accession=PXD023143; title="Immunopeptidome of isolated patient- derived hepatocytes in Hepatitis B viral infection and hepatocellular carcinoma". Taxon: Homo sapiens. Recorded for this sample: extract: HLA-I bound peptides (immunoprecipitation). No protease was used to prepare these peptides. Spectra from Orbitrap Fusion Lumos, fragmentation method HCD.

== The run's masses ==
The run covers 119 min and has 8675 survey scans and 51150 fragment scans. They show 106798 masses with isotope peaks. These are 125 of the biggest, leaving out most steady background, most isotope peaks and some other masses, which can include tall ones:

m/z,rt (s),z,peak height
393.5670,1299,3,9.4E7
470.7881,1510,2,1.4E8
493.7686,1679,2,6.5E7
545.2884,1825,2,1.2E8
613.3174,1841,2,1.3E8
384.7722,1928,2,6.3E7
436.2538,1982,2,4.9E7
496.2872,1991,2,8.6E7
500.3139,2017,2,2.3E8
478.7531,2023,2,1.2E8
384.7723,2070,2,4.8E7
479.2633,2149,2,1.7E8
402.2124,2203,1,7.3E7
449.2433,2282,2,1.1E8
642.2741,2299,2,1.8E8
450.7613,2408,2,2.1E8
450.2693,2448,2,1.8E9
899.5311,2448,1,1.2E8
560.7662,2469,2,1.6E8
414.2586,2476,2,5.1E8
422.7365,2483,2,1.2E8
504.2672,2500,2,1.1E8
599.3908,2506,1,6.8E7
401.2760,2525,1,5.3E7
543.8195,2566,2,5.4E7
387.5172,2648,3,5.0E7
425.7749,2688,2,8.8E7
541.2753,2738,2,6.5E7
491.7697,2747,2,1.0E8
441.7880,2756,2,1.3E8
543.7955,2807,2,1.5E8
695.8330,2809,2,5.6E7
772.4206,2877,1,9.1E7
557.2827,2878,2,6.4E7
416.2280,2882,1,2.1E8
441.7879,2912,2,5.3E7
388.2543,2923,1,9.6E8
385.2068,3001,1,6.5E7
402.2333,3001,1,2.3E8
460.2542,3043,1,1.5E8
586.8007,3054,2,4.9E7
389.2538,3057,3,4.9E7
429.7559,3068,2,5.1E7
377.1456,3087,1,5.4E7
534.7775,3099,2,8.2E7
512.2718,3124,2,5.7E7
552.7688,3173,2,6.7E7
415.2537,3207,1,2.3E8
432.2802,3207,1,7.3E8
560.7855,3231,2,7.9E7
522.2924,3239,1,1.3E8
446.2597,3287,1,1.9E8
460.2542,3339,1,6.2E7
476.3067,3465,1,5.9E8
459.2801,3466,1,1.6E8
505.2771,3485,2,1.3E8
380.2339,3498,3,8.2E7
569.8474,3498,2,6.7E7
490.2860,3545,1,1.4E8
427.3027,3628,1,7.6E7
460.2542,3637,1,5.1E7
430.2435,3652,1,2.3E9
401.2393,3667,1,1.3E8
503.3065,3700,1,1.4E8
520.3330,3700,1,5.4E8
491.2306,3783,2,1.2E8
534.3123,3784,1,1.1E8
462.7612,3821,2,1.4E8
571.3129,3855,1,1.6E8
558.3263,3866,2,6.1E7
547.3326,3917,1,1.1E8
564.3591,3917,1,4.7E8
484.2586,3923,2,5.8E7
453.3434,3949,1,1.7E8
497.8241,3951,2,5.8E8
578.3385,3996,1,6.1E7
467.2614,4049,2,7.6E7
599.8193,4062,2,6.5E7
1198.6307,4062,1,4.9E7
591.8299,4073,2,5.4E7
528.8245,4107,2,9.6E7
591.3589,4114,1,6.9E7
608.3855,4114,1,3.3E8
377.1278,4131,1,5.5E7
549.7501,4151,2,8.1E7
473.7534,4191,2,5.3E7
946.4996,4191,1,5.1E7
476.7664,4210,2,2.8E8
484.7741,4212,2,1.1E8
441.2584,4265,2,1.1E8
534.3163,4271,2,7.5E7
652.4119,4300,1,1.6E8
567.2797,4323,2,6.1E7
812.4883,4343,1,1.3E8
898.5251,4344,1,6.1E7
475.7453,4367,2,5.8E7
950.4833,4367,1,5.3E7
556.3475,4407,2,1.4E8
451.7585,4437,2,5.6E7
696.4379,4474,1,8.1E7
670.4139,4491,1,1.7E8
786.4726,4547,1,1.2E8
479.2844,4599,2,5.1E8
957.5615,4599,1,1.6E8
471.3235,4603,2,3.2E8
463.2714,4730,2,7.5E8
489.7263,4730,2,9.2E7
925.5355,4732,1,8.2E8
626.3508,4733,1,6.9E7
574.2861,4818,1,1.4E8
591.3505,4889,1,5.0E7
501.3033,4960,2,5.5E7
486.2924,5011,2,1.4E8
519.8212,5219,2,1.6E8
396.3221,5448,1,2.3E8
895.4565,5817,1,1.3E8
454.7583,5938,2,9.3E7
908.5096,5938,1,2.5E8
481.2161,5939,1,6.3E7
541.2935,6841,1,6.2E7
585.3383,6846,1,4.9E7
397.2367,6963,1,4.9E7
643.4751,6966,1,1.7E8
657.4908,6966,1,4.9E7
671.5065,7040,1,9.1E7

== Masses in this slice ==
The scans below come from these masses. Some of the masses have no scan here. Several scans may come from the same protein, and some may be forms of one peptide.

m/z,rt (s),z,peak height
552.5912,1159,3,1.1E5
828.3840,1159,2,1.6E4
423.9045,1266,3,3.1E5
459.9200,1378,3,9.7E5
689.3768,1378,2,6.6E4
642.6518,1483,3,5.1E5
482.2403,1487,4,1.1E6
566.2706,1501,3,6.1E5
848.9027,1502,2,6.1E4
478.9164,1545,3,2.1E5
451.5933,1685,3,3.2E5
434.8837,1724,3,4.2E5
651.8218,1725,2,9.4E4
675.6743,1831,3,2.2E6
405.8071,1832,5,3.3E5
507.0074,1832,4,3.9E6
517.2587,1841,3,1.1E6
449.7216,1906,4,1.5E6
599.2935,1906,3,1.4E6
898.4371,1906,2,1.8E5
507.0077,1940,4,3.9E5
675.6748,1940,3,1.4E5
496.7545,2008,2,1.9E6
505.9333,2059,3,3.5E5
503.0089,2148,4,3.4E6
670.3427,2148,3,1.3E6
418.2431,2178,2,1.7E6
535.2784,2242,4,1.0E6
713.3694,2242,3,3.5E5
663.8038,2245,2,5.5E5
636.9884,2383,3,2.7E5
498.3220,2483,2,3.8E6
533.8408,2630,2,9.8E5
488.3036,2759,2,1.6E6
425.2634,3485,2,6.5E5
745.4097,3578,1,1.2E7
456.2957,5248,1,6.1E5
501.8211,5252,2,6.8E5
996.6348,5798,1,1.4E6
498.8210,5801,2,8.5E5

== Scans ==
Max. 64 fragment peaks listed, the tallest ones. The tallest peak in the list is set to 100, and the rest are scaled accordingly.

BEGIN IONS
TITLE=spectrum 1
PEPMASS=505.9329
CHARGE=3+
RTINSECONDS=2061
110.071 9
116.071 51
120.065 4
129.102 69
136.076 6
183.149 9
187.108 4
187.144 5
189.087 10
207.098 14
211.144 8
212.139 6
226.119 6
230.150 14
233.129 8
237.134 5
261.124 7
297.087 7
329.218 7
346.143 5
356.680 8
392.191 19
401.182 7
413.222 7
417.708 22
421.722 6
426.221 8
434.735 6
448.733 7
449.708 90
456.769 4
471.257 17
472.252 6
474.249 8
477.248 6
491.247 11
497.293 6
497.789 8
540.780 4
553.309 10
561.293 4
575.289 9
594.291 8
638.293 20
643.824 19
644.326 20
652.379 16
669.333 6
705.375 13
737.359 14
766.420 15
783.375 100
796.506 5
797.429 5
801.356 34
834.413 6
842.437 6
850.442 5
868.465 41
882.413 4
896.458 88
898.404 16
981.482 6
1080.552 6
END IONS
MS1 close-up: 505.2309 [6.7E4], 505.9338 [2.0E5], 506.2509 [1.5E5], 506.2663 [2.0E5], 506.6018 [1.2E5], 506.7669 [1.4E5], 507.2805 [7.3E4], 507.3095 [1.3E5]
Peptide candidates:
1. TKVMDVHDGKVVST, 0.90
Protein: Keratin, type I cytoskeletal 14 (KRT14, P02533) (or a close relative), a common contaminant
Peaks accounted for:
immonium H: 110.071
y1: 120.065
y2-18: 189.087
y2: 207.098
b2-18: 212.139
b2: 230.150
b3: 329.218
y8(2+): 421.722
y9(2+): 471.257
y13(3+): 472.252
b5: 575.289
y11(2+): 594.291
y12(2+): 643.824
y12(2+) iso1: 644.326
y7: 705.375
y8: 842.437

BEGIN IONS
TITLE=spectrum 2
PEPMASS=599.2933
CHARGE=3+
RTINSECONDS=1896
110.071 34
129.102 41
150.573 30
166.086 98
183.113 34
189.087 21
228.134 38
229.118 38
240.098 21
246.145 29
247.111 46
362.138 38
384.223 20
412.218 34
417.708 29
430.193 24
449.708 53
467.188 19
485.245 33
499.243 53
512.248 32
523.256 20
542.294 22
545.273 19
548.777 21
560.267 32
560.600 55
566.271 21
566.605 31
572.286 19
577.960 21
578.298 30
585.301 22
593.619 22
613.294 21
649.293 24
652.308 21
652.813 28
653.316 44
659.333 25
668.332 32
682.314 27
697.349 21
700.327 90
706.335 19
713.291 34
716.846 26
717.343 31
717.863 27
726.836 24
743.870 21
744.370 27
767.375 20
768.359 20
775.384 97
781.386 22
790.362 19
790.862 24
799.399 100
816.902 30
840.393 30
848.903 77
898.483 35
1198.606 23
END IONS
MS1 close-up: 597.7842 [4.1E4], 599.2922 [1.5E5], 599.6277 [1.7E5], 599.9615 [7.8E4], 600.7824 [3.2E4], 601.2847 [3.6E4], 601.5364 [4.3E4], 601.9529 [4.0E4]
Peptide candidates:
1. VM[+15.9949]DVHDGKVVSTHEQV, 0.99
Protein: Keratin, type I cytoskeletal 14 (KRT14, P02533) (or a close relative), a common contaminant
Peaks accounted for:
immonium H: 110.071
b2-64: 183.113
internal ST: 189.087
y2-18: 228.134
y2-17: 229.118
y2: 246.145
b2: 247.111
b3: 362.138
b8(2+): 449.708
internal DVHD: 467.188
b9(2+): 499.243
y4: 512.248
y10(2+): 542.294
b10(2+): 548.777
y15(3+): 566.271
y15(3+) iso1: 566.605
precursor-64(3+): 577.960
precursor-64(3+) iso1: 578.298
precursor-17(3+): 593.619
y5: 613.294
b6-64: 649.293
y12-18(2+): 659.333
y12(2+): 668.332
y6-18: 682.314
y6: 700.327
b6: 713.291
y14(2+): 775.384
y7-18: 781.386
y7: 799.399
y15-64(2+): 816.902
y15-17(2+): 840.393
y15(2+): 848.903
y11: 1198.606

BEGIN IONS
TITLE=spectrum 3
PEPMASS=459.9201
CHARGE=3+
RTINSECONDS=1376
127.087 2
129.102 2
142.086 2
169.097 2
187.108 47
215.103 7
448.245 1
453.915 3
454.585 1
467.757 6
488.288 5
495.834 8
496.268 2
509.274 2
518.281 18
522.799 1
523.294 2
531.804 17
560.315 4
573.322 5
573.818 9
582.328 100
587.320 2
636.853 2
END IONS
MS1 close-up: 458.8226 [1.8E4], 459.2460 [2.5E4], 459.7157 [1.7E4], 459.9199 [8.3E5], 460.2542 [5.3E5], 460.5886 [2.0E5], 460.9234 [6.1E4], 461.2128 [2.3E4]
Peptide candidates:
1. DVTSSSRQIRTK, 0.90
Protein: Keratin, type I cytoskeletal 14 (KRT14, P02533) (or a close relative), a common contaminant
Peaks accounted for:
y1-18: 129.102
a2: 187.108
b2: 215.103
precursor-18(3+): 453.915
y8(2+): 488.288
y9-18(2+): 522.799
y9-17(2+): 523.294
y9(2+): 531.804
y10-18(2+): 573.322
y10-17(2+): 573.818
y10(2+): 582.328

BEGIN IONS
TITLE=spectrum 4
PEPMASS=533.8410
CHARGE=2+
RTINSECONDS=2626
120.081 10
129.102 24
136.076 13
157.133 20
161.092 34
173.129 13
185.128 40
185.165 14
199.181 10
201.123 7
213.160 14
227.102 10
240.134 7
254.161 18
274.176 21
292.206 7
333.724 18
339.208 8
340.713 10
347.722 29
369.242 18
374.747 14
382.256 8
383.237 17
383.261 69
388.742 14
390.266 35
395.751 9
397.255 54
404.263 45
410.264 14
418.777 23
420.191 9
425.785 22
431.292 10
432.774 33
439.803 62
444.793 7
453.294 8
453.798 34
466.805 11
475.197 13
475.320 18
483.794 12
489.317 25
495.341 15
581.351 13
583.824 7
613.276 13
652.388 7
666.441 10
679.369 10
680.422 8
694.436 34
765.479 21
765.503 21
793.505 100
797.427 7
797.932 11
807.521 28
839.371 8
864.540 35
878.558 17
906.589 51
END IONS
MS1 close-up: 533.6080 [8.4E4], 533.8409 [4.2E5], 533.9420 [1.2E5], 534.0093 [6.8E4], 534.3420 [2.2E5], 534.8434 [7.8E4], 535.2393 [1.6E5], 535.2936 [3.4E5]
Peptide candidates:
1. RPKAQLVLAA, 0.99
Protein: Inverted formin-2 (INF2, Q27J81)
Peaks accounted for:
y2: 161.092
b2: 254.161
y3: 274.176
b6-17(2+): 339.208
b6(2+): 347.722
b3: 382.256
b7-17(2+): 388.742
b7(2+): 397.255
b8-18(2+): 444.793
b4: 453.294
b8(2+): 453.798
b9(2+): 489.317
b5: 581.351
a6: 666.441
b6: 694.436
b7: 793.505
b8: 906.589

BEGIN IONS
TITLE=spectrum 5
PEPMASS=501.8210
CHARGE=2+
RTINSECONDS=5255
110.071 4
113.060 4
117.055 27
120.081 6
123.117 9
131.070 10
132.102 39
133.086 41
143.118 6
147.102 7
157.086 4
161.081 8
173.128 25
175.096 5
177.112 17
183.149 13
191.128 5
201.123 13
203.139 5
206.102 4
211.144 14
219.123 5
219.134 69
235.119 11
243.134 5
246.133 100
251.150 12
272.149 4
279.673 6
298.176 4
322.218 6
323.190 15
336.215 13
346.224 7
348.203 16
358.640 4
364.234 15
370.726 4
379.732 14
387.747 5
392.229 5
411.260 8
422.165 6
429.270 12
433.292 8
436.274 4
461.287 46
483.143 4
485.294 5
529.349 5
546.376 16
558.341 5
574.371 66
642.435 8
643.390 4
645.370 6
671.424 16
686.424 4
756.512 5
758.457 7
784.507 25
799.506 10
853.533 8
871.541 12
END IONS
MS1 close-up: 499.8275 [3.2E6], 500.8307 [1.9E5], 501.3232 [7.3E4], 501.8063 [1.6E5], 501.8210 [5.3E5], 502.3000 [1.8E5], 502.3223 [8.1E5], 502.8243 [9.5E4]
Peptide candidates:
1. LPHLIPLSI, 0.99
Protein: SCY1-like protein 2 (SCYL2, Q6P3W7)
Peaks accounted for:
immonium H: 110.071
y1: 132.102
a2: 183.149
y2-18: 201.123
b2: 211.144
y2: 219.134
internal PH: 235.119
internal HL: 251.150
internal PLS: 298.176
b6(2+): 336.215
b3: 348.203
internal HLI: 364.234
y7-18(2+): 387.747
y4-18: 411.260
y4: 429.270
a4: 433.292
b8(2+): 436.274
b4: 461.287
a5: 546.376
internal PHLIP: 558.341
b5: 574.371
b6: 671.424
a7: 756.512
b7: 784.507
b8-18: 853.533
b8: 871.541

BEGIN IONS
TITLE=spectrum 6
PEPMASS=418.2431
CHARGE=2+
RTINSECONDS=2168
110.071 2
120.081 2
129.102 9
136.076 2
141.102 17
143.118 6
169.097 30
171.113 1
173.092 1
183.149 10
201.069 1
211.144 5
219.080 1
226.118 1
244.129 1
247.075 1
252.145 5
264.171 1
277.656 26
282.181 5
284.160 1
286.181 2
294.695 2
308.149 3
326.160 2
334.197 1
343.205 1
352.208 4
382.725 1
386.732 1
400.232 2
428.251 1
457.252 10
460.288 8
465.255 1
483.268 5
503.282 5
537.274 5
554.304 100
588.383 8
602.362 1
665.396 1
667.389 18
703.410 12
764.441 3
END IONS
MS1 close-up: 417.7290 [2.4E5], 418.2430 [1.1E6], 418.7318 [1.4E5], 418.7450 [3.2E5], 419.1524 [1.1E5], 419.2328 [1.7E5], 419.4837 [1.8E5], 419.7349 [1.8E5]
Peptide candidates:
1. APLPGGPRA, 0.99
Protein: Solute carrier family 67 member A1 (SLC67A1, Q96BI1)
Peaks accounted for:
a2: 141.102
b2: 169.097
internal PL-28: 183.149
internal PL: 211.144
b3-18: 264.171
y6(2+): 277.656
b3: 282.181
y7(2+): 334.197
y3: 343.205
y8(2+): 382.725
y4: 400.232
y5: 457.252
internal PGGPR: 465.255
y6-17: 537.274
y6: 554.304
y7: 667.389
y8: 764.441

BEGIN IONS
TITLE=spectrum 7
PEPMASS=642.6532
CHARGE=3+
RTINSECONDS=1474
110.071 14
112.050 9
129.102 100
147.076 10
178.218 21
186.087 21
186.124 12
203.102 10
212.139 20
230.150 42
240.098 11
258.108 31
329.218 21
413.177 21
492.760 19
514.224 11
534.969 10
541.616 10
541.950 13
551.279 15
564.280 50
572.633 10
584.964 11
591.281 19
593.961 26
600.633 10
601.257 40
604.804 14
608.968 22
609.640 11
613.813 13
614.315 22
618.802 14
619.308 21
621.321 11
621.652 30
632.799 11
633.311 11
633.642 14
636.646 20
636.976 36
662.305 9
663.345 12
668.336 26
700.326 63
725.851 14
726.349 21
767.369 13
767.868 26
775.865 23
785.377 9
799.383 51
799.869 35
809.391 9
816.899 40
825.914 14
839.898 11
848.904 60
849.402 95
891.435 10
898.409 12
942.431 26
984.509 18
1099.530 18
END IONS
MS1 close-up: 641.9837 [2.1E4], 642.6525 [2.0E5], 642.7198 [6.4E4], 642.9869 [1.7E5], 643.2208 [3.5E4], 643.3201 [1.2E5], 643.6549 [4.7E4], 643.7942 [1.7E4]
Compared with scan 1, the neutral mass is about 410.16 Da heavier. Recurring here: scan 1's b2 and b3. Moved by the same mass, divided by the ion's charge: that scan's y12(2+) to 848.904 (y15(2+) here), y13(3+) to 608.968 (y16(3+) here).
Peptide candidates:
1. TKVM[+15.9949]DVHDGKVVSTHEQ, 0.99
Protein: Keratin, type I cytoskeletal 14 (KRT14, P02533) (or a close relative), a common contaminant
Peaks accounted for:
immonium H: 110.071
y1: 147.076
internal GK: 186.124
b2-18: 212.139
b2: 230.150
y2-18: 258.108
b3: 329.218
y3: 413.177
y9(2+): 492.760
y4: 514.224
b10(2+): 564.280
b5: 591.281
y5: 601.257
b11-18(2+): 604.804
y16(3+): 608.968
b11(2+): 613.813
y11(2+): 618.802
precursor-64(3+): 621.321
precursor-18(3+): 636.646
precursor-17(3+): 636.976
b12(2+): 663.345
y12(2+): 668.336
y6: 700.326
y13(2+): 725.851
y13(2+) iso1: 726.349
b7-18: 809.391
y15-64(2+): 816.899
b15(2+): 825.914
y15-18(2+): 839.898
y15(2+): 848.904
y15(2+) iso1: 849.402
b8: 942.431
y9: 984.509
y10: 1099.530

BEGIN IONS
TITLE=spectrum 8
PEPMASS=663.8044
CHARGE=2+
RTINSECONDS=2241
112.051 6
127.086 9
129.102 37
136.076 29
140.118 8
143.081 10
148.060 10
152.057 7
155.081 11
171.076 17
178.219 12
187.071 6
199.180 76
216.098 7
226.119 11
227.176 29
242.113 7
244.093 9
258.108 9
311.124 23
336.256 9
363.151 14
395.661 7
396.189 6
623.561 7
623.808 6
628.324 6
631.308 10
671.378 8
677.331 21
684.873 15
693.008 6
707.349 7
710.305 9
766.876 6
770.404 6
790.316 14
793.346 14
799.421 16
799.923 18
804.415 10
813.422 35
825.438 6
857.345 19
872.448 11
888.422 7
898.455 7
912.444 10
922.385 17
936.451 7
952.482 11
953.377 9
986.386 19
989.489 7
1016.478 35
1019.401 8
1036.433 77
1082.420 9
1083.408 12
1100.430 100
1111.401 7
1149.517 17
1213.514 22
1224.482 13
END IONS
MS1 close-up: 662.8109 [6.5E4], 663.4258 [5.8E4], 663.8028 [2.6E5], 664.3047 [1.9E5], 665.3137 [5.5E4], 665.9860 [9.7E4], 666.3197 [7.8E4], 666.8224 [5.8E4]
Peptide candidates:
1. ILNEM[+15.9949]RDQYE, 0.99
Protein: Keratin, type I cytoskeletal 14 (KRT14, P02533) (or a close relative), a common contaminant
Peaks accounted for:
immonium Y: 136.076
y1: 148.060
a2: 199.180
b2: 227.176
y2: 311.124
y5: 710.305
y6-64: 793.346
y6: 857.345
b7: 888.422
y7-64: 922.385
b8-64: 952.482
y7: 986.386
b8: 1016.478
y8-64: 1036.433
y8-18: 1082.420
y8-17: 1083.408
y8: 1100.430
y9-64: 1149.517
y9: 1213.514

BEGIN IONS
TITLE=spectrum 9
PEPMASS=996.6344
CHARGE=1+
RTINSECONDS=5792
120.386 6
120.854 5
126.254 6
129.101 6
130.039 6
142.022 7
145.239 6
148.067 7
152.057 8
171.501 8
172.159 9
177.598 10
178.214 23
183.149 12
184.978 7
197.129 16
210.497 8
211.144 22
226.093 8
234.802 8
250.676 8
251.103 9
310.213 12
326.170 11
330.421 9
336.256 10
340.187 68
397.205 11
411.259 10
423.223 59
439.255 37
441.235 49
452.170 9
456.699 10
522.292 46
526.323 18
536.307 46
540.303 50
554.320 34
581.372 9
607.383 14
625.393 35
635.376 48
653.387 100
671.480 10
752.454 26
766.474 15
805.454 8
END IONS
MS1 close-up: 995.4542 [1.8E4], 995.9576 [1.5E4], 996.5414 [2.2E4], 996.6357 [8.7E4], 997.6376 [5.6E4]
Peptide candidates:
1. VPLETIVII, 0.99
Protein: RING finger protein 145 (RNF145, Q96MT1)
Peaks accounted for:
b2: 197.129
b3: 310.213
internal PLE: 340.187
a4: 411.259
b4: 439.255
internal PLET: 441.235
b5-18: 522.292
b5: 540.303
internal PLETI: 554.320
a6: 625.393
b6-18: 635.376
b6: 653.387
b7: 752.454

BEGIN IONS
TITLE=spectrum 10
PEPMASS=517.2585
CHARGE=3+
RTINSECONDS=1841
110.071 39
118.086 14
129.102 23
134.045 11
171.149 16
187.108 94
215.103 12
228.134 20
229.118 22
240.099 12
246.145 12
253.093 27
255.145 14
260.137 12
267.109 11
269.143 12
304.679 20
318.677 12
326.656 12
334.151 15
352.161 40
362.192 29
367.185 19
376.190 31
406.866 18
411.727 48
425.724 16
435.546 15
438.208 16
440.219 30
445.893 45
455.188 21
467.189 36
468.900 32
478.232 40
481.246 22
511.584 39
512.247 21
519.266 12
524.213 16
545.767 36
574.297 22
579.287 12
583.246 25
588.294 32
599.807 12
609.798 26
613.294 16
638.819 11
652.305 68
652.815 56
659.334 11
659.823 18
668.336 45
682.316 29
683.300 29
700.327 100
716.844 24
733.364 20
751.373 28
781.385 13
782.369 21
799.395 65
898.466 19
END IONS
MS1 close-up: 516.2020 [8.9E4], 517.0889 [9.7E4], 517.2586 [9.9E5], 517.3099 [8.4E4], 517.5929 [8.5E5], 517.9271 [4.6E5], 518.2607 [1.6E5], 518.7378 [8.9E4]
Relative to scan 2, the neutral mass is about 246.10 Da lighter. Recurring here: that scan's y2, y4, y5, y6, y7 and y12(2+). Moved by the same mass, divided by the ion's charge: scan 2's b6 to 467.189 (b4 here), b8(2+) to 326.656 (b6(2+) here), b9(2+) to 376.190 (b7(2+) here), b10(2+) to 425.724 (b8(2+) here).
Peptide candidates:
1. DVHDGKVVSTHEQV, 0.99
Protein: Keratin, type I cytoskeletal 14 (KRT14, P02533) (or a close relative), a common contaminant
Peaks accounted for:
immonium H: 110.071
y1: 118.086
a2: 187.108
b2: 215.103
y2-18: 228.134
y2-17: 229.118
y2: 246.145
internal HD: 253.093
internal HE: 267.109
b6(2+): 326.656
b3-18: 334.151
b3: 352.161
b7-18(2+): 367.185
b7(2+): 376.190
b8(2+): 425.724
internal HDGK: 438.208
y12(3+): 445.893
internal STHE: 455.188
b4: 467.189
precursor-17(3+): 511.584
y4: 512.247
b5: 524.213
b11-18(2+): 579.287
b11(2+): 588.294
y11(2+): 599.807
y5: 613.294
b6: 652.305
b12(2+): 652.815
y12-18(2+): 659.334
y12-17(2+): 659.823
y12(2+): 668.336
y6-18: 682.316
y6-17: 683.300
y6: 700.327
b13(2+): 716.844
b7-18: 733.364
b7: 751.373
y7-18: 781.385
y7-17: 782.369
y7: 799.395
y8: 898.466

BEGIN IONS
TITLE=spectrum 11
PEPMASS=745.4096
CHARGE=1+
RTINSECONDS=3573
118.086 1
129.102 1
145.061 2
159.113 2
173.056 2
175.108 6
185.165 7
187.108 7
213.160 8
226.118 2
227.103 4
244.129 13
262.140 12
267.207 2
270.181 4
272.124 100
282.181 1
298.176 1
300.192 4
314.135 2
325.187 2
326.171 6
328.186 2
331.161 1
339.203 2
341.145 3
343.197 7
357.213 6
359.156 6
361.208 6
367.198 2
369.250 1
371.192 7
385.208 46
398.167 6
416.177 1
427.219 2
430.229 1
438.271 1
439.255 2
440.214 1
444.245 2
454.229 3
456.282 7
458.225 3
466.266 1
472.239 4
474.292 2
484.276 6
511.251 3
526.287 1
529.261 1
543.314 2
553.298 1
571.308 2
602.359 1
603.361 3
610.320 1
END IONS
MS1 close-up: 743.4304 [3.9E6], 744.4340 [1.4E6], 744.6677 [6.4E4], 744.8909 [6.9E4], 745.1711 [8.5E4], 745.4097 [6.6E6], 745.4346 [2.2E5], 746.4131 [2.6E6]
Peptide candidates:
1. DGVIVSGV, 0.99
Protein: Sorting nexin-6 (SNX6, Q9UNH7)
Peaks accounted for:
y1: 118.086
a2: 145.061
internal VS-28: 159.113
b2: 173.056
y2: 175.108
internal VI-28: 185.165
internal VS: 187.108
internal VI: 213.160
a3: 244.129
y3: 262.140
internal GVI: 270.181
b3: 272.124
internal IVS-18: 282.181
internal IVS: 300.192
y4-18: 343.197
a4: 357.213
y4: 361.208
b4-18: 367.198
internal GVIV: 369.250
b4: 385.208
y5-18: 456.282
b5-18: 466.266
y5: 474.292
b5: 484.276
a6: 543.314
b6-18: 553.298
b6: 571.308
b7-18: 610.320

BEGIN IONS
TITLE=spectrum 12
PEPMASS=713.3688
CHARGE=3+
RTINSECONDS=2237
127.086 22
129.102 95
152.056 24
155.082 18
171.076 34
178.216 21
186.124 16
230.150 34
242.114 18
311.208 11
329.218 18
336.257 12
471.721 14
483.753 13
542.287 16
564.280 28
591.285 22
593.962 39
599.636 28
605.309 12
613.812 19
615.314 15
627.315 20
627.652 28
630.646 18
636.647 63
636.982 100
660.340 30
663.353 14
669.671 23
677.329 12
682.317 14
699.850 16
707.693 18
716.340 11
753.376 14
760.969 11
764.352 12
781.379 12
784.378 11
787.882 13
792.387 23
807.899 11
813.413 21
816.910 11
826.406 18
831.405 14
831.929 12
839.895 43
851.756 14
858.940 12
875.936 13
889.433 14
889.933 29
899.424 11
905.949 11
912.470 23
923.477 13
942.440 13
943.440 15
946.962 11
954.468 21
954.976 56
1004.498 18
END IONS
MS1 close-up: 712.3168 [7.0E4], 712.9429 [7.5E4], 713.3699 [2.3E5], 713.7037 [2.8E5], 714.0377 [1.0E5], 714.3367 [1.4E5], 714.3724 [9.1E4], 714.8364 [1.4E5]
Relative to scan 7, this peptide measures about 212.15 Da heavier. The peaks in common include scan 7's b2, b3, b5, b8, b10(2+), b11(2+) and b12(2+). Moved by the same mass, divided by the ion's charge: that scan's y5 to 813.413 (y7 here), y6 to 912.470 (y8 here), y13(2+) to 831.929 (y15(2+) here), y15(2+) to 954.976 (y17(2+) here).
Peptide candidates:
1. TKVM[+15.9949]DVHDGKVVSTHEQVL, 0.99
Protein: Keratin, type I cytoskeletal 14 (KRT14, P02533) (or a close relative), a common contaminant
Peaks accounted for:
b2: 230.150
b3-18: 311.208
b3: 329.218
b8(2+): 471.721
b10(2+): 564.280
b5: 591.285
b11-17(2+): 605.309
b11(2+): 613.812
b12(2+): 663.353
precursor-17(3+): 707.693
y7: 813.413
b15-18(2+): 816.910
y15(2+): 831.929
y8: 912.470
b8: 942.440
b8 iso1: 943.440
b17(2+): 954.468
y17(2+): 954.976

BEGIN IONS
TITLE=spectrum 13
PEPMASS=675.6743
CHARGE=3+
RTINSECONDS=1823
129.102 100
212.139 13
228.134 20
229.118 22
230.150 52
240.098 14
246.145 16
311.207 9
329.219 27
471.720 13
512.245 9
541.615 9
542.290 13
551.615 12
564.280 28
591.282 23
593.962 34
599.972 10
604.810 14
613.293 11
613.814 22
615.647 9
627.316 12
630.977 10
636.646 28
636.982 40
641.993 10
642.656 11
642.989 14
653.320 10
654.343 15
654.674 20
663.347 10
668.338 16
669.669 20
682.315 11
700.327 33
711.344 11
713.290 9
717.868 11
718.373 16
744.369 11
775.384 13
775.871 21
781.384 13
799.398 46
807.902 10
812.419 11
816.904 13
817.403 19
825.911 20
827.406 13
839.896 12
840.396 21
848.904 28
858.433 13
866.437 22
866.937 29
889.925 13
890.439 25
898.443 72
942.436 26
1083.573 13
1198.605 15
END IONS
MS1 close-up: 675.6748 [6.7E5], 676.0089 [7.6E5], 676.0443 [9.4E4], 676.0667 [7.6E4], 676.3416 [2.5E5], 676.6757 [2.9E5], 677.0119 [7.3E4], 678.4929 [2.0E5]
Compared with scan 7, the neutral mass is about 99.06 Da heavier. The peaks in common include scan 7's b2, b3, b5, b8, b10(2+), b11(2+), b12(2+) and b15(2+). Moved by the same mass: that scan's y1 to 246.145 (y2 here), y3 to 512.245 (y4 here), y4 to 613.293 (y5 here), y5 to 700.327 (y6 here), y6 to 799.398 (y7 here).
Peptide candidates:
1. TKVM[+15.9949]DVHDGKVVSTHEQV, 0.99
Protein: Keratin, type I cytoskeletal 14 (KRT14, P02533) (or a close relative), a common contaminant
Peaks accounted for:
b2-18: 212.139
y2-18: 228.134
y2-17: 229.118
b2: 230.150
y2: 246.145
b3-18: 311.207
b3: 329.219
b8(2+): 471.720
y4: 512.245
y10(2+): 542.290
b10(2+): 564.280
b5: 591.282
b11-18(2+): 604.810
y5: 613.293
b11(2+): 613.814
y17(3+): 641.993
b12-18(2+): 654.343
b12(2+): 663.347
y12(2+): 668.338
precursor-18(3+): 669.669
y6-18: 682.315
y6: 700.327
y13(2+): 717.868
y13(2+) iso1: 718.373
y14(2+): 775.384
y7-18: 781.384
y7: 799.398
b15-18(2+): 816.904
b15-17(2+): 817.403
b15(2+): 825.911
b7: 827.406
y15-18(2+): 839.896
y15-17(2+): 840.396
y15(2+): 848.904
y16-64(2+): 866.437
y16-64(2+) iso1: 866.937
y16-17(2+): 889.925
b16(2+): 890.439
y16(2+): 898.443
b8: 942.436
y10: 1083.573
y11: 1198.605

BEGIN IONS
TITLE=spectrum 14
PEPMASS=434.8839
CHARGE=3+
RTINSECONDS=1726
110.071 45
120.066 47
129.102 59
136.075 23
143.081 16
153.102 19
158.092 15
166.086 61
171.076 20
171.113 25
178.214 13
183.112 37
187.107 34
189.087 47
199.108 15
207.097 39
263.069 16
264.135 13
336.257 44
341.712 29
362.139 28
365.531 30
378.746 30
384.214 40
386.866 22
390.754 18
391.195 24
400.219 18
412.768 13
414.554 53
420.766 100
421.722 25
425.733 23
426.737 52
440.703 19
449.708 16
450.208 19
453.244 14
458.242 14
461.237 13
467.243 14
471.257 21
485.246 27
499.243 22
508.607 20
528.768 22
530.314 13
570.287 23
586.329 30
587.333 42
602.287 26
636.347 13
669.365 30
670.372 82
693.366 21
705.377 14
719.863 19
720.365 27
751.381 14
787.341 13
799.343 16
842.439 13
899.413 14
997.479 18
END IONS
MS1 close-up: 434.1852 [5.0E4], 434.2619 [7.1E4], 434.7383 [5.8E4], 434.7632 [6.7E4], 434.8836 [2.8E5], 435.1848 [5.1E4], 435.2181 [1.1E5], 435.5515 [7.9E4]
Against scan 2, this peptide measures about 493.23 Da lighter. Shared peaks include that scan's b3, b8(2+) and b9(2+). Moved by the same mass, divided by the ion's charge: scan 2's y5 to 120.066 (y1 here), y6 to 207.097 (y2 here), y11 to 705.377 (y7 here), y12(2+) to 421.722 (y8(2+) here), y14(2+) to 528.768 (y10(2+) here).
Peptide candidates:
1. VM[+15.9949]DVHDGKVVST, 0.99
Protein: Keratin, type I cytoskeletal 14 (KRT14, P02533) (or a close relative), a common contaminant
Peaks accounted for:
immonium H: 110.071
y1: 120.066
b2-64: 183.112
y2-18: 189.087
y2: 207.097
b3: 362.139
internal DGKV: 400.219
y8(2+): 421.722
b8-18(2+): 440.703
b8(2+): 449.708
y9(2+): 471.257
b9(2+): 499.243
y10(2+): 528.768
y11-64(2+): 570.287
y11(2+): 602.287
y7: 705.377
y8: 842.439
b9: 997.479

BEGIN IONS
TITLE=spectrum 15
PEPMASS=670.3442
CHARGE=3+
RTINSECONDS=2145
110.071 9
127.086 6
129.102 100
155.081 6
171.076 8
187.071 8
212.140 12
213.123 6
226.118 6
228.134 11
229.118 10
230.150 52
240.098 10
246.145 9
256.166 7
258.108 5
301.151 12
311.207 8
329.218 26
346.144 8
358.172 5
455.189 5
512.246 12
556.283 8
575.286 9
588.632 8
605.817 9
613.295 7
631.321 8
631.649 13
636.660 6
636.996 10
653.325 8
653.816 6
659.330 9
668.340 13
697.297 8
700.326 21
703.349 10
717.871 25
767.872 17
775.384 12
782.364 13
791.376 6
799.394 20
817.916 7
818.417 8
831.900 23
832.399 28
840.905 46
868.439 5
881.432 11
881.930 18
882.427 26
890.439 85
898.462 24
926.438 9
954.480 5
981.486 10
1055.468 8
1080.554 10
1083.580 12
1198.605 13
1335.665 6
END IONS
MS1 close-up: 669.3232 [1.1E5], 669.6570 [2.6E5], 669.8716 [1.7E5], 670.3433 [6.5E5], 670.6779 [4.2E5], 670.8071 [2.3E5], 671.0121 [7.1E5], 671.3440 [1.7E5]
Against scan 13, the neutral mass is about 15.99 Da lighter. The peaks in common include scan 13's y5, y6, y7, y10, y11, y12(2+), y13(2+) and y14(2+). Moved by the same mass, divided by the ion's charge: scan 13's b5 to 575.286, b8 to 926.438, b10(2+) to 556.283, b11(2+) to 605.817, b15(2+) to 817.916.
Peptide candidates:
1. TKVMDVHDGKVVSTHEQV, 0.99
Protein: Keratin, type I cytoskeletal 14 (KRT14, P02533) (or a close relative), a common contaminant
Peaks accounted for:
immonium H: 110.071
b2-18: 212.140
b2-17: 213.123
y2-18: 228.134
y2-17: 229.118
b2: 230.150
internal EQ-18: 240.098
y2: 246.145
internal EQ: 258.108
internal DGK: 301.151
b3-18: 311.207
b3: 329.218
internal VMD: 346.144
internal STHE: 455.189
y4: 512.246
b10(2+): 556.283
b5: 575.286
b11(2+): 605.817
y5: 613.295
y17(3+): 636.660
y17(3+) iso1: 636.996
y12-18(2+): 659.330
y12(2+): 668.340
y6: 700.326
y13(2+): 717.871
y14(2+): 775.384
y7-17: 782.364
y7: 799.394
b15(2+): 817.916
b15(2+) iso1: 818.417
y15-18(2+): 831.900
y15-18(2+) iso1: 832.399
y15(2+): 840.905
y8-17: 881.432
y16-17(2+): 881.930
y16-17(2+) iso1: 882.427
y16(2+): 890.439
y8: 898.462
b8: 926.438
y17(2+): 954.480
y10: 1083.580
y11: 1198.605
y12: 1335.665

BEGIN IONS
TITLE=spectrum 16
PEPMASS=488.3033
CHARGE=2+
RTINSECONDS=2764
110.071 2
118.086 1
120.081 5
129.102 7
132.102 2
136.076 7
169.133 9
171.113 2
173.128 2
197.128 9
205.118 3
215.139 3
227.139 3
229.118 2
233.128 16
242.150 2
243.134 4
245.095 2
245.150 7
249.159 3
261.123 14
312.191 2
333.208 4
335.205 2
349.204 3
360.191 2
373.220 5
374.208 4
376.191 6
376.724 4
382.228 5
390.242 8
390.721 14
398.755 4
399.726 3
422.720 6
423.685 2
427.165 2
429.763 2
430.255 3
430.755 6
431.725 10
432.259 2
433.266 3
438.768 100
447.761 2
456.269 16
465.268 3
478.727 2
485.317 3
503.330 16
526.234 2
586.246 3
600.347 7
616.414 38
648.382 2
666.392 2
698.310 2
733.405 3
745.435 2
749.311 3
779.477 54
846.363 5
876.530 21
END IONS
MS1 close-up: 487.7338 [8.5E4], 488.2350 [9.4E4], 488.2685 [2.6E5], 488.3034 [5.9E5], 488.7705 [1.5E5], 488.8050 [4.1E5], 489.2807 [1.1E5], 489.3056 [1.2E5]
Peptide candidates:
1. VPYLSRKL, 0.70
2. VPIYSLRK, 0.30
More than one peptide fits the precursor and some of the fragments.
Protein: Solute carrier family 67 member A1 (SLC67A1, Q96BI1), if the peptide is right
Peaks accounted for, assuming the first:
y1: 132.102
immonium Y: 136.076
a2: 169.133
b2: 197.128
internal PY-28: 233.128
internal PY: 261.123
b3: 360.191
internal PYL: 374.208
y6(2+): 390.242
y7-18(2+): 429.763
y7-17(2+): 430.255
y7(2+): 438.768
y4-18: 485.317
y4: 503.330
y5: 616.414
internal PYLSRK: 745.435
y6: 779.477
y7: 876.530

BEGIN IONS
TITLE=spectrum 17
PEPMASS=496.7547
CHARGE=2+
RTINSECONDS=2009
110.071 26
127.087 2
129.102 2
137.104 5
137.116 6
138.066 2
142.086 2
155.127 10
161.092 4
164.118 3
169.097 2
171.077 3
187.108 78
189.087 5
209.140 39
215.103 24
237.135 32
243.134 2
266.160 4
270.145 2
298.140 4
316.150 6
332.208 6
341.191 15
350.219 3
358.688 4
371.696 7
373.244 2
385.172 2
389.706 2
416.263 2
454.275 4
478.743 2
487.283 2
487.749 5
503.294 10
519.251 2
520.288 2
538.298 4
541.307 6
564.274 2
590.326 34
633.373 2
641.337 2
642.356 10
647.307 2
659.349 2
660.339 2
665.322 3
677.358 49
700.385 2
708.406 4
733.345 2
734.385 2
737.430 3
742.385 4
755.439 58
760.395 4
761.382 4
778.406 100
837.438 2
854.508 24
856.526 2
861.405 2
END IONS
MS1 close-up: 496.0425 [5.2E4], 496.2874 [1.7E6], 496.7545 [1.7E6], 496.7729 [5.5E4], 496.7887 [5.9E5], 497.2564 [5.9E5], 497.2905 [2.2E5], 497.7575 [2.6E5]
Peptide candidates:
1. DVTSSSRQI, 0.99
Protein: Keratin, type I cytoskeletal 14 (KRT14, P02533) (or a close relative), a common contaminant
Peaks accounted for:
internal TS-28: 161.092
internal TS-18: 171.077
a2: 187.108
internal TS: 189.087
b2: 215.103
y2-17: 243.134
b3-18: 298.140
b3: 316.150
b4-18: 385.172
y7(2+): 389.706
y3: 416.263
precursor-18(2+): 487.749
y4: 503.294
y5: 590.326
y6-18: 659.349
y6: 677.358
b7: 733.345
y7-18: 760.395
y7-17: 761.382
y7: 778.406
b8: 861.405

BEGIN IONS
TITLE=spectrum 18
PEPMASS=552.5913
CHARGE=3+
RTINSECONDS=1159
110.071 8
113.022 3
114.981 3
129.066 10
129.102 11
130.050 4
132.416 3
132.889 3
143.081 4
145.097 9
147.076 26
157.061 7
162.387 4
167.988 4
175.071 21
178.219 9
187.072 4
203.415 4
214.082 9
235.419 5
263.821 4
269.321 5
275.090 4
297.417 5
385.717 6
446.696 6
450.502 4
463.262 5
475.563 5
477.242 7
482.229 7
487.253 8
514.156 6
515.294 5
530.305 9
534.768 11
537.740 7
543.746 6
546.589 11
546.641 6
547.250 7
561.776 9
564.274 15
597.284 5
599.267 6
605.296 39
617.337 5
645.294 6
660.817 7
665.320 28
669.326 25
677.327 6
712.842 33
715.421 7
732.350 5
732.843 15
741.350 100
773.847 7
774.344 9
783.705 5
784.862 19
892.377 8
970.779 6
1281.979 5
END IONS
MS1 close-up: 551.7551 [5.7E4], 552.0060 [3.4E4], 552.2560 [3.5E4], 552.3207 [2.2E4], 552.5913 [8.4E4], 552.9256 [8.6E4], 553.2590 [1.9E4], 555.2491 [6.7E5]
Peptide candidates:
1. SSGSQSSRDVTSSSRQ, 0.99
Protein: Keratin, type I cytoskeletal 14 (KRT14, P02533) (or a close relative), a common contaminant
Peaks accounted for:
y1-18: 129.066
y1-17: 130.050
y1: 147.076
b2-18: 157.061
b2: 175.071
b3-18: 214.082
b9(2+): 446.696
y13(3+): 475.563
y4: 477.242
b11-18(2+): 537.740
precursor-18(3+): 546.589
y5-17: 547.250
y10(2+): 561.776
y5: 564.274
y11(2+): 605.296
y12-17(2+): 660.817
y6: 665.320
y12(2+): 669.326
y13(2+): 712.842
y14-18(2+): 732.350
y14-17(2+): 732.843
y14(2+): 741.350
y15(2+): 784.862
b9: 892.377

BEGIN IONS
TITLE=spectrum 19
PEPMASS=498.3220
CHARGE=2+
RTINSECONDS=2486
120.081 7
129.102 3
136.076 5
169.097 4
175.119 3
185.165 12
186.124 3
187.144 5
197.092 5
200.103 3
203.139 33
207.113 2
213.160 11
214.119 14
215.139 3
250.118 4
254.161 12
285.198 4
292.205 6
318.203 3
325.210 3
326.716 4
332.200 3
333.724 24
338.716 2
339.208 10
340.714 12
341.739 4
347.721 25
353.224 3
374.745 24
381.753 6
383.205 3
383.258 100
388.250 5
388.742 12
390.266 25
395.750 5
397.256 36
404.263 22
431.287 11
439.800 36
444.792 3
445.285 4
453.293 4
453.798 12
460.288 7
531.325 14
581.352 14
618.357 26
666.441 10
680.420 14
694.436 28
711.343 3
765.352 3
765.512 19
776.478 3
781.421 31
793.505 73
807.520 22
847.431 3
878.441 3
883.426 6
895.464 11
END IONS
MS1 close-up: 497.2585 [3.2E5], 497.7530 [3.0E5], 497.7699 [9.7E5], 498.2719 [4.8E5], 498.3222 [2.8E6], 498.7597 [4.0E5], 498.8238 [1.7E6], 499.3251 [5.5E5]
Against scan 4, this peptide measures about 71.04 Da lighter. Recurring here: that scan's b2, b4, b5, b6, b6(2+), b7, b7(2+) and b8(2+). Shifted by that mass: scan 4's y3 to 203.139 (y2 here).
Peptide candidates:
1. RPKAQLVLA, 0.99
Protein: Inverted formin-2 (INF2, Q27J81)
Peaks accounted for:
y2: 203.139
b2: 254.161
b6-18(2+): 338.716
b6-17(2+): 339.208
b6(2+): 347.721
b7-18(2+): 388.250
b7-17(2+): 388.742
b7(2+): 397.256
b8-18(2+): 444.792
b8-17(2+): 445.285
b4: 453.293
b8(2+): 453.798
b5: 581.352
a6: 666.441
b6: 694.436
a7: 765.512
b7-17: 776.478
b7: 793.505

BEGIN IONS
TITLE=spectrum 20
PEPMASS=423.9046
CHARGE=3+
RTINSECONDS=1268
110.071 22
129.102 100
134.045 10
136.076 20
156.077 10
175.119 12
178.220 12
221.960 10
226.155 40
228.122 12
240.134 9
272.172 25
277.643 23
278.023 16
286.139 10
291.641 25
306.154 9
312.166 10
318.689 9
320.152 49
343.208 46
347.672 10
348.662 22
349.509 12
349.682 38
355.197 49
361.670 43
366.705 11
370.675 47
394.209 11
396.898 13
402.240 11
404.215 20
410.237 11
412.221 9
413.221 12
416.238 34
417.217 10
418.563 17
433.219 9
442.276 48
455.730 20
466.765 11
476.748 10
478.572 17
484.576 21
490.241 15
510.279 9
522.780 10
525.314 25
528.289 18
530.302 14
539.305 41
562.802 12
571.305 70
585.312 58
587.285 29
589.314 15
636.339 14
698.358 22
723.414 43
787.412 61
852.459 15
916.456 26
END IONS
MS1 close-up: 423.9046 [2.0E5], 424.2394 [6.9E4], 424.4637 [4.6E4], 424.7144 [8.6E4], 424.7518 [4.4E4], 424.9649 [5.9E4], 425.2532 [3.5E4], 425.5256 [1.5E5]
Peptide candidates:
1. KPKEPTM[+15.9949]VAPR, 0.99
Protein: Inverted formin-2 (INF2, Q27J81)
Peaks accounted for:
y1: 175.119
b2: 226.155
y2: 272.172
y8(3+): 306.154
y3: 343.208
internal PKE: 355.197
y7(2+): 394.209
y4: 442.276
y9(2+): 522.780
y5-64: 525.314
y10-64(2+): 539.305
y10(2+): 571.305
y5: 589.314
y7-64: 723.414
y7: 787.412
y8-64: 852.459
y8: 916.456

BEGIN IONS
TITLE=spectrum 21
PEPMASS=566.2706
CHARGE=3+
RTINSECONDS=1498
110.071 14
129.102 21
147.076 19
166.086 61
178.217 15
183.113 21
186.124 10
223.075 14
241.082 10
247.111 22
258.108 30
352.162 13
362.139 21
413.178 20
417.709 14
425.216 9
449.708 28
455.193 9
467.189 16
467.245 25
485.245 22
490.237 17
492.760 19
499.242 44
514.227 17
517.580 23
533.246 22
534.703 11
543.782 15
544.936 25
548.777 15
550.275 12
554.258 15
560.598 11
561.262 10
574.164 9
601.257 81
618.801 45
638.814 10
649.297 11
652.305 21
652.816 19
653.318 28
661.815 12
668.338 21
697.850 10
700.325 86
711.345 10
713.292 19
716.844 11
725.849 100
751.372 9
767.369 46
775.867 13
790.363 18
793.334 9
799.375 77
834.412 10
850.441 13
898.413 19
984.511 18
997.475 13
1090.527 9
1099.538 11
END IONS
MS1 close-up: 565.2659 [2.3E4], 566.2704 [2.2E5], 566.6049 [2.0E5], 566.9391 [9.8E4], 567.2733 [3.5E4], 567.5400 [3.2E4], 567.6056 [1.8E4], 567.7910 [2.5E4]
Relative to scan 2, this peptide measures about 99.07 Da lighter. Recurring here: scan 2's b2, b3, b6, b8(2+), b9(2+) and b10(2+). Moved by the same mass: that scan's y2 to 147.076 (y1 here), y4 to 413.178 (y3 here), y5 to 514.227 (y4 here), y6 to 601.257 (y5 here), y7 to 700.325 (y6 here).
Peptide candidates:
1. VM[+15.9949]DVHDGKVVSTHEQ, 0.99
Protein: Keratin, type I cytoskeletal 14 (KRT14, P02533) (or a close relative), a common contaminant
Peaks accounted for:
immonium H: 110.071
y1: 147.076
b2-64: 183.113
internal GK: 186.124
b2: 247.111
y2-18: 258.108
internal DVH: 352.162
b3: 362.139
y3: 413.178
internal VSTH: 425.216
b8(2+): 449.708
internal DVHD: 467.189
b9-18(2+): 490.237
y9(2+): 492.760
b9(2+): 499.242
y4: 514.227
y14(3+): 533.246
precursor-64(3+): 544.936
b10(2+): 548.777
y10(2+): 550.275
precursor-17(3+): 560.598
y5: 601.257
y11(2+): 618.801
b6-64: 649.297
y12(2+): 668.338
y6: 700.325
b13(2+): 711.345
b6: 713.292
y13-18(2+): 716.844
y13(2+): 725.849
y14-64(2+): 767.369
b14(2+): 775.867
y14-18(2+): 790.363
y14(2+): 799.375
b8-64: 834.412
b8: 898.413
y9: 984.511
b9: 997.475
y10: 1099.538

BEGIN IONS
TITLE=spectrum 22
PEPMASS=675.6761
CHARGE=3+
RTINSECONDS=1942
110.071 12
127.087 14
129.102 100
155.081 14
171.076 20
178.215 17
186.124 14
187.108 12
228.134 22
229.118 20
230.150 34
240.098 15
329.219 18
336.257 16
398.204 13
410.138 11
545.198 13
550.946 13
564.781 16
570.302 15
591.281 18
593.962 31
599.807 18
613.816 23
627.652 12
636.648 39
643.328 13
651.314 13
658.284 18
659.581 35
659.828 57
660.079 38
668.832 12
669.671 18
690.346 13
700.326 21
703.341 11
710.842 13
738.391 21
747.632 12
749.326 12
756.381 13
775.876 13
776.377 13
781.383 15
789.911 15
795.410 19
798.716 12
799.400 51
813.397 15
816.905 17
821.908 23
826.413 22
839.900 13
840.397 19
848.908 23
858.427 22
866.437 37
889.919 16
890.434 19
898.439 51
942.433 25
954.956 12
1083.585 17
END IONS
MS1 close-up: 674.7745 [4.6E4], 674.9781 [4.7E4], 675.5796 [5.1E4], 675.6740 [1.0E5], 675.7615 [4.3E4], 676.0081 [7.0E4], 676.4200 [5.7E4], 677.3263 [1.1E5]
Same precursor as scan 13, but 2 min later. Shared peaks include that scan's b8, b11(2+), b16(2+), y6, y7, y10, y15(2+) and y16(2+).
Peptide candidates:
1. TKVM[+15.9949]DVHDGKVVSTHEQV, 0.99
Protein: Keratin, type I cytoskeletal 14 (KRT14, P02533) (or a close relative), a common contaminant
Peaks accounted for:
immonium H: 110.071
y2-18: 228.134
y2-17: 229.118
b2: 230.150
b3: 329.219
b5: 591.281
y11(2+): 599.807
b11(2+): 613.816
y12-17(2+): 659.828
precursor-18(3+): 669.671
b6: 690.346
y6: 700.326
y7-18: 781.383
y7: 799.400
b15-18(2+): 816.905
y15-18(2+): 839.900
y15-17(2+): 840.397
y15(2+): 848.908
y16-64(2+): 866.437
y16-17(2+): 889.919
b16(2+): 890.434
y16(2+): 898.439
b8: 942.433
y10: 1083.585

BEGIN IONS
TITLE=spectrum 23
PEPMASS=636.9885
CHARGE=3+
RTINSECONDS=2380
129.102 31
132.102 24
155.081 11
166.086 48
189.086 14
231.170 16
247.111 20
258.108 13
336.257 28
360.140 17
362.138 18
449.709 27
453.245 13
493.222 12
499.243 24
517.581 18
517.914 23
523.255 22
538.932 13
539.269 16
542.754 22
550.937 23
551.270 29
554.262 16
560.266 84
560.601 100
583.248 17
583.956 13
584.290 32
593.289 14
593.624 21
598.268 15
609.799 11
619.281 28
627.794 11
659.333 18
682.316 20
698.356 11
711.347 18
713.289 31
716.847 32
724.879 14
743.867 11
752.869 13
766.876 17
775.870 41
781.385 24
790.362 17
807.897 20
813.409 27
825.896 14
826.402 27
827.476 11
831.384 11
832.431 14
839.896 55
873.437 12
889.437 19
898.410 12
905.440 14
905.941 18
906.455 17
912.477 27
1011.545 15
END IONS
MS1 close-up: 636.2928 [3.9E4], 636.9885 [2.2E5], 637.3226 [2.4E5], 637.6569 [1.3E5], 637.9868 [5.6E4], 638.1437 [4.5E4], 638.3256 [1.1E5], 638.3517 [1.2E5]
Against scan 2, the neutral mass is about 113.09 Da heavier. Shared peaks include scan 2's b2, b3, b6, b8(2+) and b9(2+). Shifted by that mass, divided by the ion's charge: that scan's y6 to 813.409 (y7 here), y7 to 912.477 (y8 here), y12(2+) to 724.879 (y13(2+) here), y15(2+) to 905.440 (y16(2+) here).
Peptide candidates:
1. VM[+15.9949]DVHDGKVVSTHEQVL, 0.99
Protein: Keratin, type I cytoskeletal 14 (KRT14, P02533) (or a close relative), a common contaminant
Peaks accounted for:
y1: 132.102
y2: 231.170
b2: 247.111
b3: 362.138
b8(2+): 449.709
b9(2+): 499.243
b5: 598.268
b13(2+): 711.347
b6: 713.289
y13(2+): 724.879
b14(2+): 775.870
y7: 813.409
b15-17(2+): 831.384
b15(2+): 839.896
b16(2+): 889.437
b8: 898.410
y16(2+): 905.440
y16(2+) iso1: 905.941
y8: 912.477
y9: 1011.545

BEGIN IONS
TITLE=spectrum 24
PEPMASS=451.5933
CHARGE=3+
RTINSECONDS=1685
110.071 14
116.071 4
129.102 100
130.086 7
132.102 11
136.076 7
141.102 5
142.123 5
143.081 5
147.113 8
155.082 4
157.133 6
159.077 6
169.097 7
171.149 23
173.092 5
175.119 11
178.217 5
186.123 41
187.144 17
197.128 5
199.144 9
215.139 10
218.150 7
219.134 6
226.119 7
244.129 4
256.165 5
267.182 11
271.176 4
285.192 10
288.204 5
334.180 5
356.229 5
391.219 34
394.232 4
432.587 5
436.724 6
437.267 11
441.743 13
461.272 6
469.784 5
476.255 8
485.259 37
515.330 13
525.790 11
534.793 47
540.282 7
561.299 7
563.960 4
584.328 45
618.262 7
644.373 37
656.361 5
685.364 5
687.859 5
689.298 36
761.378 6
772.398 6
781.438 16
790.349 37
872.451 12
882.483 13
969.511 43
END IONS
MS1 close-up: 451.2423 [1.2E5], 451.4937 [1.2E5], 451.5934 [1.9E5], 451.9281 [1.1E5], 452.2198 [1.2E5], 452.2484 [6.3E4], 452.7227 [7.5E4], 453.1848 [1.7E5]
Peptide candidates:
1. GKVVSTHEQVLR, 0.99
Protein: Keratin, type I cytoskeletal 14 (KRT14, P02533) (or a close relative), a common contaminant
Peaks accounted for:
immonium H: 110.071
b2-17: 169.097
internal VV-28: 171.149
y1: 175.119
b2: 186.123
internal VV: 199.144
b3-18: 267.182
y2-17: 271.176
b3: 285.192
y2: 288.204
y6(2+): 391.219
y11(3+): 432.587
y7(2+): 441.743
y8-18(2+): 476.255
y8(2+): 485.259
y4: 515.330
y9-18(2+): 525.790
y9(2+): 534.793
y10(2+): 584.328
y5: 644.373
y6: 781.438
y7: 882.483
y8: 969.511

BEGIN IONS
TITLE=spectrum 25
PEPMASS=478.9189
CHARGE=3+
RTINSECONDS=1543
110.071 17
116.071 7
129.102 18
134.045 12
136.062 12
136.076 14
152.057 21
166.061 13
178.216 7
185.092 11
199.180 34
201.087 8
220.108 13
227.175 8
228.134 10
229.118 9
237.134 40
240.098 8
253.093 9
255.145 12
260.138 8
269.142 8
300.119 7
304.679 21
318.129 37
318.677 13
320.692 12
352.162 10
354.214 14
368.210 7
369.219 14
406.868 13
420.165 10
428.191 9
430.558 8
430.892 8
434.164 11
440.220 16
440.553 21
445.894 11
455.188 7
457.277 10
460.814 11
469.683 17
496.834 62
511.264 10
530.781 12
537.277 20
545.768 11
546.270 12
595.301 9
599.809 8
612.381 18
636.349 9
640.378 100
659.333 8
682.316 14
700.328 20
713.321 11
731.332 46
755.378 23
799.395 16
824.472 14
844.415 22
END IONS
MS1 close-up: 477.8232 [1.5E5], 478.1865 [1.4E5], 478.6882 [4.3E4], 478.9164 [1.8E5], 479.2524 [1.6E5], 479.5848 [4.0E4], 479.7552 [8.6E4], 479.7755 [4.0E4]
Relative to scan 10, the neutral mass is about 115.02 Da lighter. Recurring here: scan 10's y6, y7, y11(2+) and y12(3+). Moved by the same mass, divided by the ion's charge: that scan's b4 to 352.162 (b3 here), b6 to 537.277 (b5 here), b6(2+) to 269.142 (b5(2+) here), b7 to 636.349 (b6 here), b7(2+) to 318.677 (b6(2+) here).
Peptide candidates:
1. VHDGKVVSTHEQV, 0.90
Protein: Keratin, type I cytoskeletal 14 (KRT14, P02533) (or a close relative), a common contaminant
Peaks accounted for:
immonium H: 110.071
y2-18: 228.134
y2-17: 229.118
b2: 237.134
b5-18(2+): 260.138
b5(2+): 269.142
b6(2+): 318.677
b3: 352.162
b7(2+): 368.210
y12(3+): 445.894
internal STHE: 455.188
b10(2+): 530.781
b5: 537.277
b11(2+): 595.301
y11(2+): 599.809
b6: 636.349
b12(2+): 659.333
y6-18: 682.316
y6: 700.328
y7: 799.395

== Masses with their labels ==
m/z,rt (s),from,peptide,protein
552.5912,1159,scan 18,SSGSQSSRDVTSSSRQ,"KRT14 (or a close relative), a contaminant"
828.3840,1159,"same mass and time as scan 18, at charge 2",SSGSQSSRDVTSSSRQ,"KRT14 (or a close relative), a contaminant"
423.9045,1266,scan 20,KPKEPTM[+15.9949]VAPR,INF2
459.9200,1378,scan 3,DVTSSSRQIRTK,"KRT14 (or a close relative), a contaminant"
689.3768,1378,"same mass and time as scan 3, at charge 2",DVTSSSRQIRTK,"KRT14 (or a close relative), a contaminant"
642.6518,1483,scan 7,TKVM[+15.9949]DVHDGKVVSTHEQ,"KRT14 (or a close relative), a contaminant"
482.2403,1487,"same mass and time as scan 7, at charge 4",TKVM[+15.9949]DVHDGKVVSTHEQ,"KRT14 (or a close relative), a contaminant"
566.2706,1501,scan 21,VM[+15.9949]DVHDGKVVSTHEQ,"KRT14 (or a close relative), a contaminant"
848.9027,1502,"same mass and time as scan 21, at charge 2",VM[+15.9949]DVHDGKVVSTHEQ,"KRT14 (or a close relative), a contaminant"
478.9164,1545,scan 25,VHDGKVVSTHEQV,"KRT14 (or a close relative), a contaminant"
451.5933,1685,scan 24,GKVVSTHEQVLR,"KRT14 (or a close relative), a contaminant"
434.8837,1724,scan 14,VM[+15.9949]DVHDGKVVST,"KRT14 (or a close relative), a contaminant"
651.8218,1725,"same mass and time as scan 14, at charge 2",VM[+15.9949]DVHDGKVVST,"KRT14 (or a close relative), a contaminant"
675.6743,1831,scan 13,TKVM[+15.9949]DVHDGKVVSTHEQV,"KRT14 (or a close relative), a contaminant"
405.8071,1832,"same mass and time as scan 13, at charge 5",TKVM[+15.9949]DVHDGKVVSTHEQV,"KRT14 (or a close relative), a contaminant"
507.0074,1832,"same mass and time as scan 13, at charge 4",TKVM[+15.9949]DVHDGKVVSTHEQV,"KRT14 (or a close relative), a contaminant"
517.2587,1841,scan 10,DVHDGKVVSTHEQV,"KRT14 (or a close relative), a contaminant"
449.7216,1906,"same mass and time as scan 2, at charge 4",VM[+15.9949]DVHDGKVVSTHEQV,"KRT14 (or a close relative), a contaminant"
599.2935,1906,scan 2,VM[+15.9949]DVHDGKVVSTHEQV,"KRT14 (or a close relative), a contaminant"
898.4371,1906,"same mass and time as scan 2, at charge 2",VM[+15.9949]DVHDGKVVSTHEQV,"KRT14 (or a close relative), a contaminant"
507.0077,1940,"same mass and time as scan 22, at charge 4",TKVM[+15.9949]DVHDGKVVSTHEQV,"KRT14 (or a close relative), a contaminant"
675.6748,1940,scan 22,TKVM[+15.9949]DVHDGKVVSTHEQV,"KRT14 (or a close relative), a contaminant"
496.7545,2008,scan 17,DVTSSSRQI,"KRT14 (or a close relative), a contaminant"
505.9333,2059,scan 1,TKVMDVHDGKVVST,"KRT14 (or a close relative), a contaminant"
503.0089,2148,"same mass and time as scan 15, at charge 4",TKVMDVHDGKVVSTHEQV,"KRT14 (or a close relative), a contaminant"
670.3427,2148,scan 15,TKVMDVHDGKVVSTHEQV,"KRT14 (or a close relative), a contaminant"
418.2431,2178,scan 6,APLPGGPRA,SLC67A1
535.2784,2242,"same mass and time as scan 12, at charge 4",TKVM[+15.9949]DVHDGKVVSTHEQVL,"KRT14 (or a close relative), a contaminant"
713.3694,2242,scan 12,TKVM[+15.9949]DVHDGKVVSTHEQVL,"KRT14 (or a close relative), a contaminant"
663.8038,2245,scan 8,ILNEM[+15.9949]RDQYE,"KRT14 (or a close relative), a contaminant"
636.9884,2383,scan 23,VM[+15.9949]DVHDGKVVSTHEQVL,"KRT14 (or a close relative), a contaminant"
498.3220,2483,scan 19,RPKAQLVLA,INF2
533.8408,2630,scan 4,RPKAQLVLAA,INF2
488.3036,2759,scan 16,VPYLSRKL (uncertain),"SLC67A1, if the peptide is right"
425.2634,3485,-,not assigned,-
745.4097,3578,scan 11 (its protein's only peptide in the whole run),DGVIVSGV,SNX6 (rests on one peptide)
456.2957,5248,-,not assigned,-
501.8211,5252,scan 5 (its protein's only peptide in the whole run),LPHLIPLSI,SCYL2 (rests on one peptide)
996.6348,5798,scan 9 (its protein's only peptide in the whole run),VPLETIVII,RNF145 (rests on one peptide)
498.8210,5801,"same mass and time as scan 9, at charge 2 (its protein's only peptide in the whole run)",VPLETIVII,RNF145 (rests on one peptide)

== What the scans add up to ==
- Scans 1, 2, 3, 7, 8, 10, 12, 13, 14, 15, 17, 18, 21, 22, 23, 24 and 25: 15 peptides of Keratin, type I cytoskeletal 14 (KRT14, P02533), a common contaminant. These scans cover residues 283-292 and 432-469 of its 472 residues. 1 of the peptides could also come from a close relative.
- Scans 4, 19 and 20: 3 peptides of Inverted formin-2 (INF2, Q27J81). These scans cover residues 612-622 and 735-744 of its 1249 residues.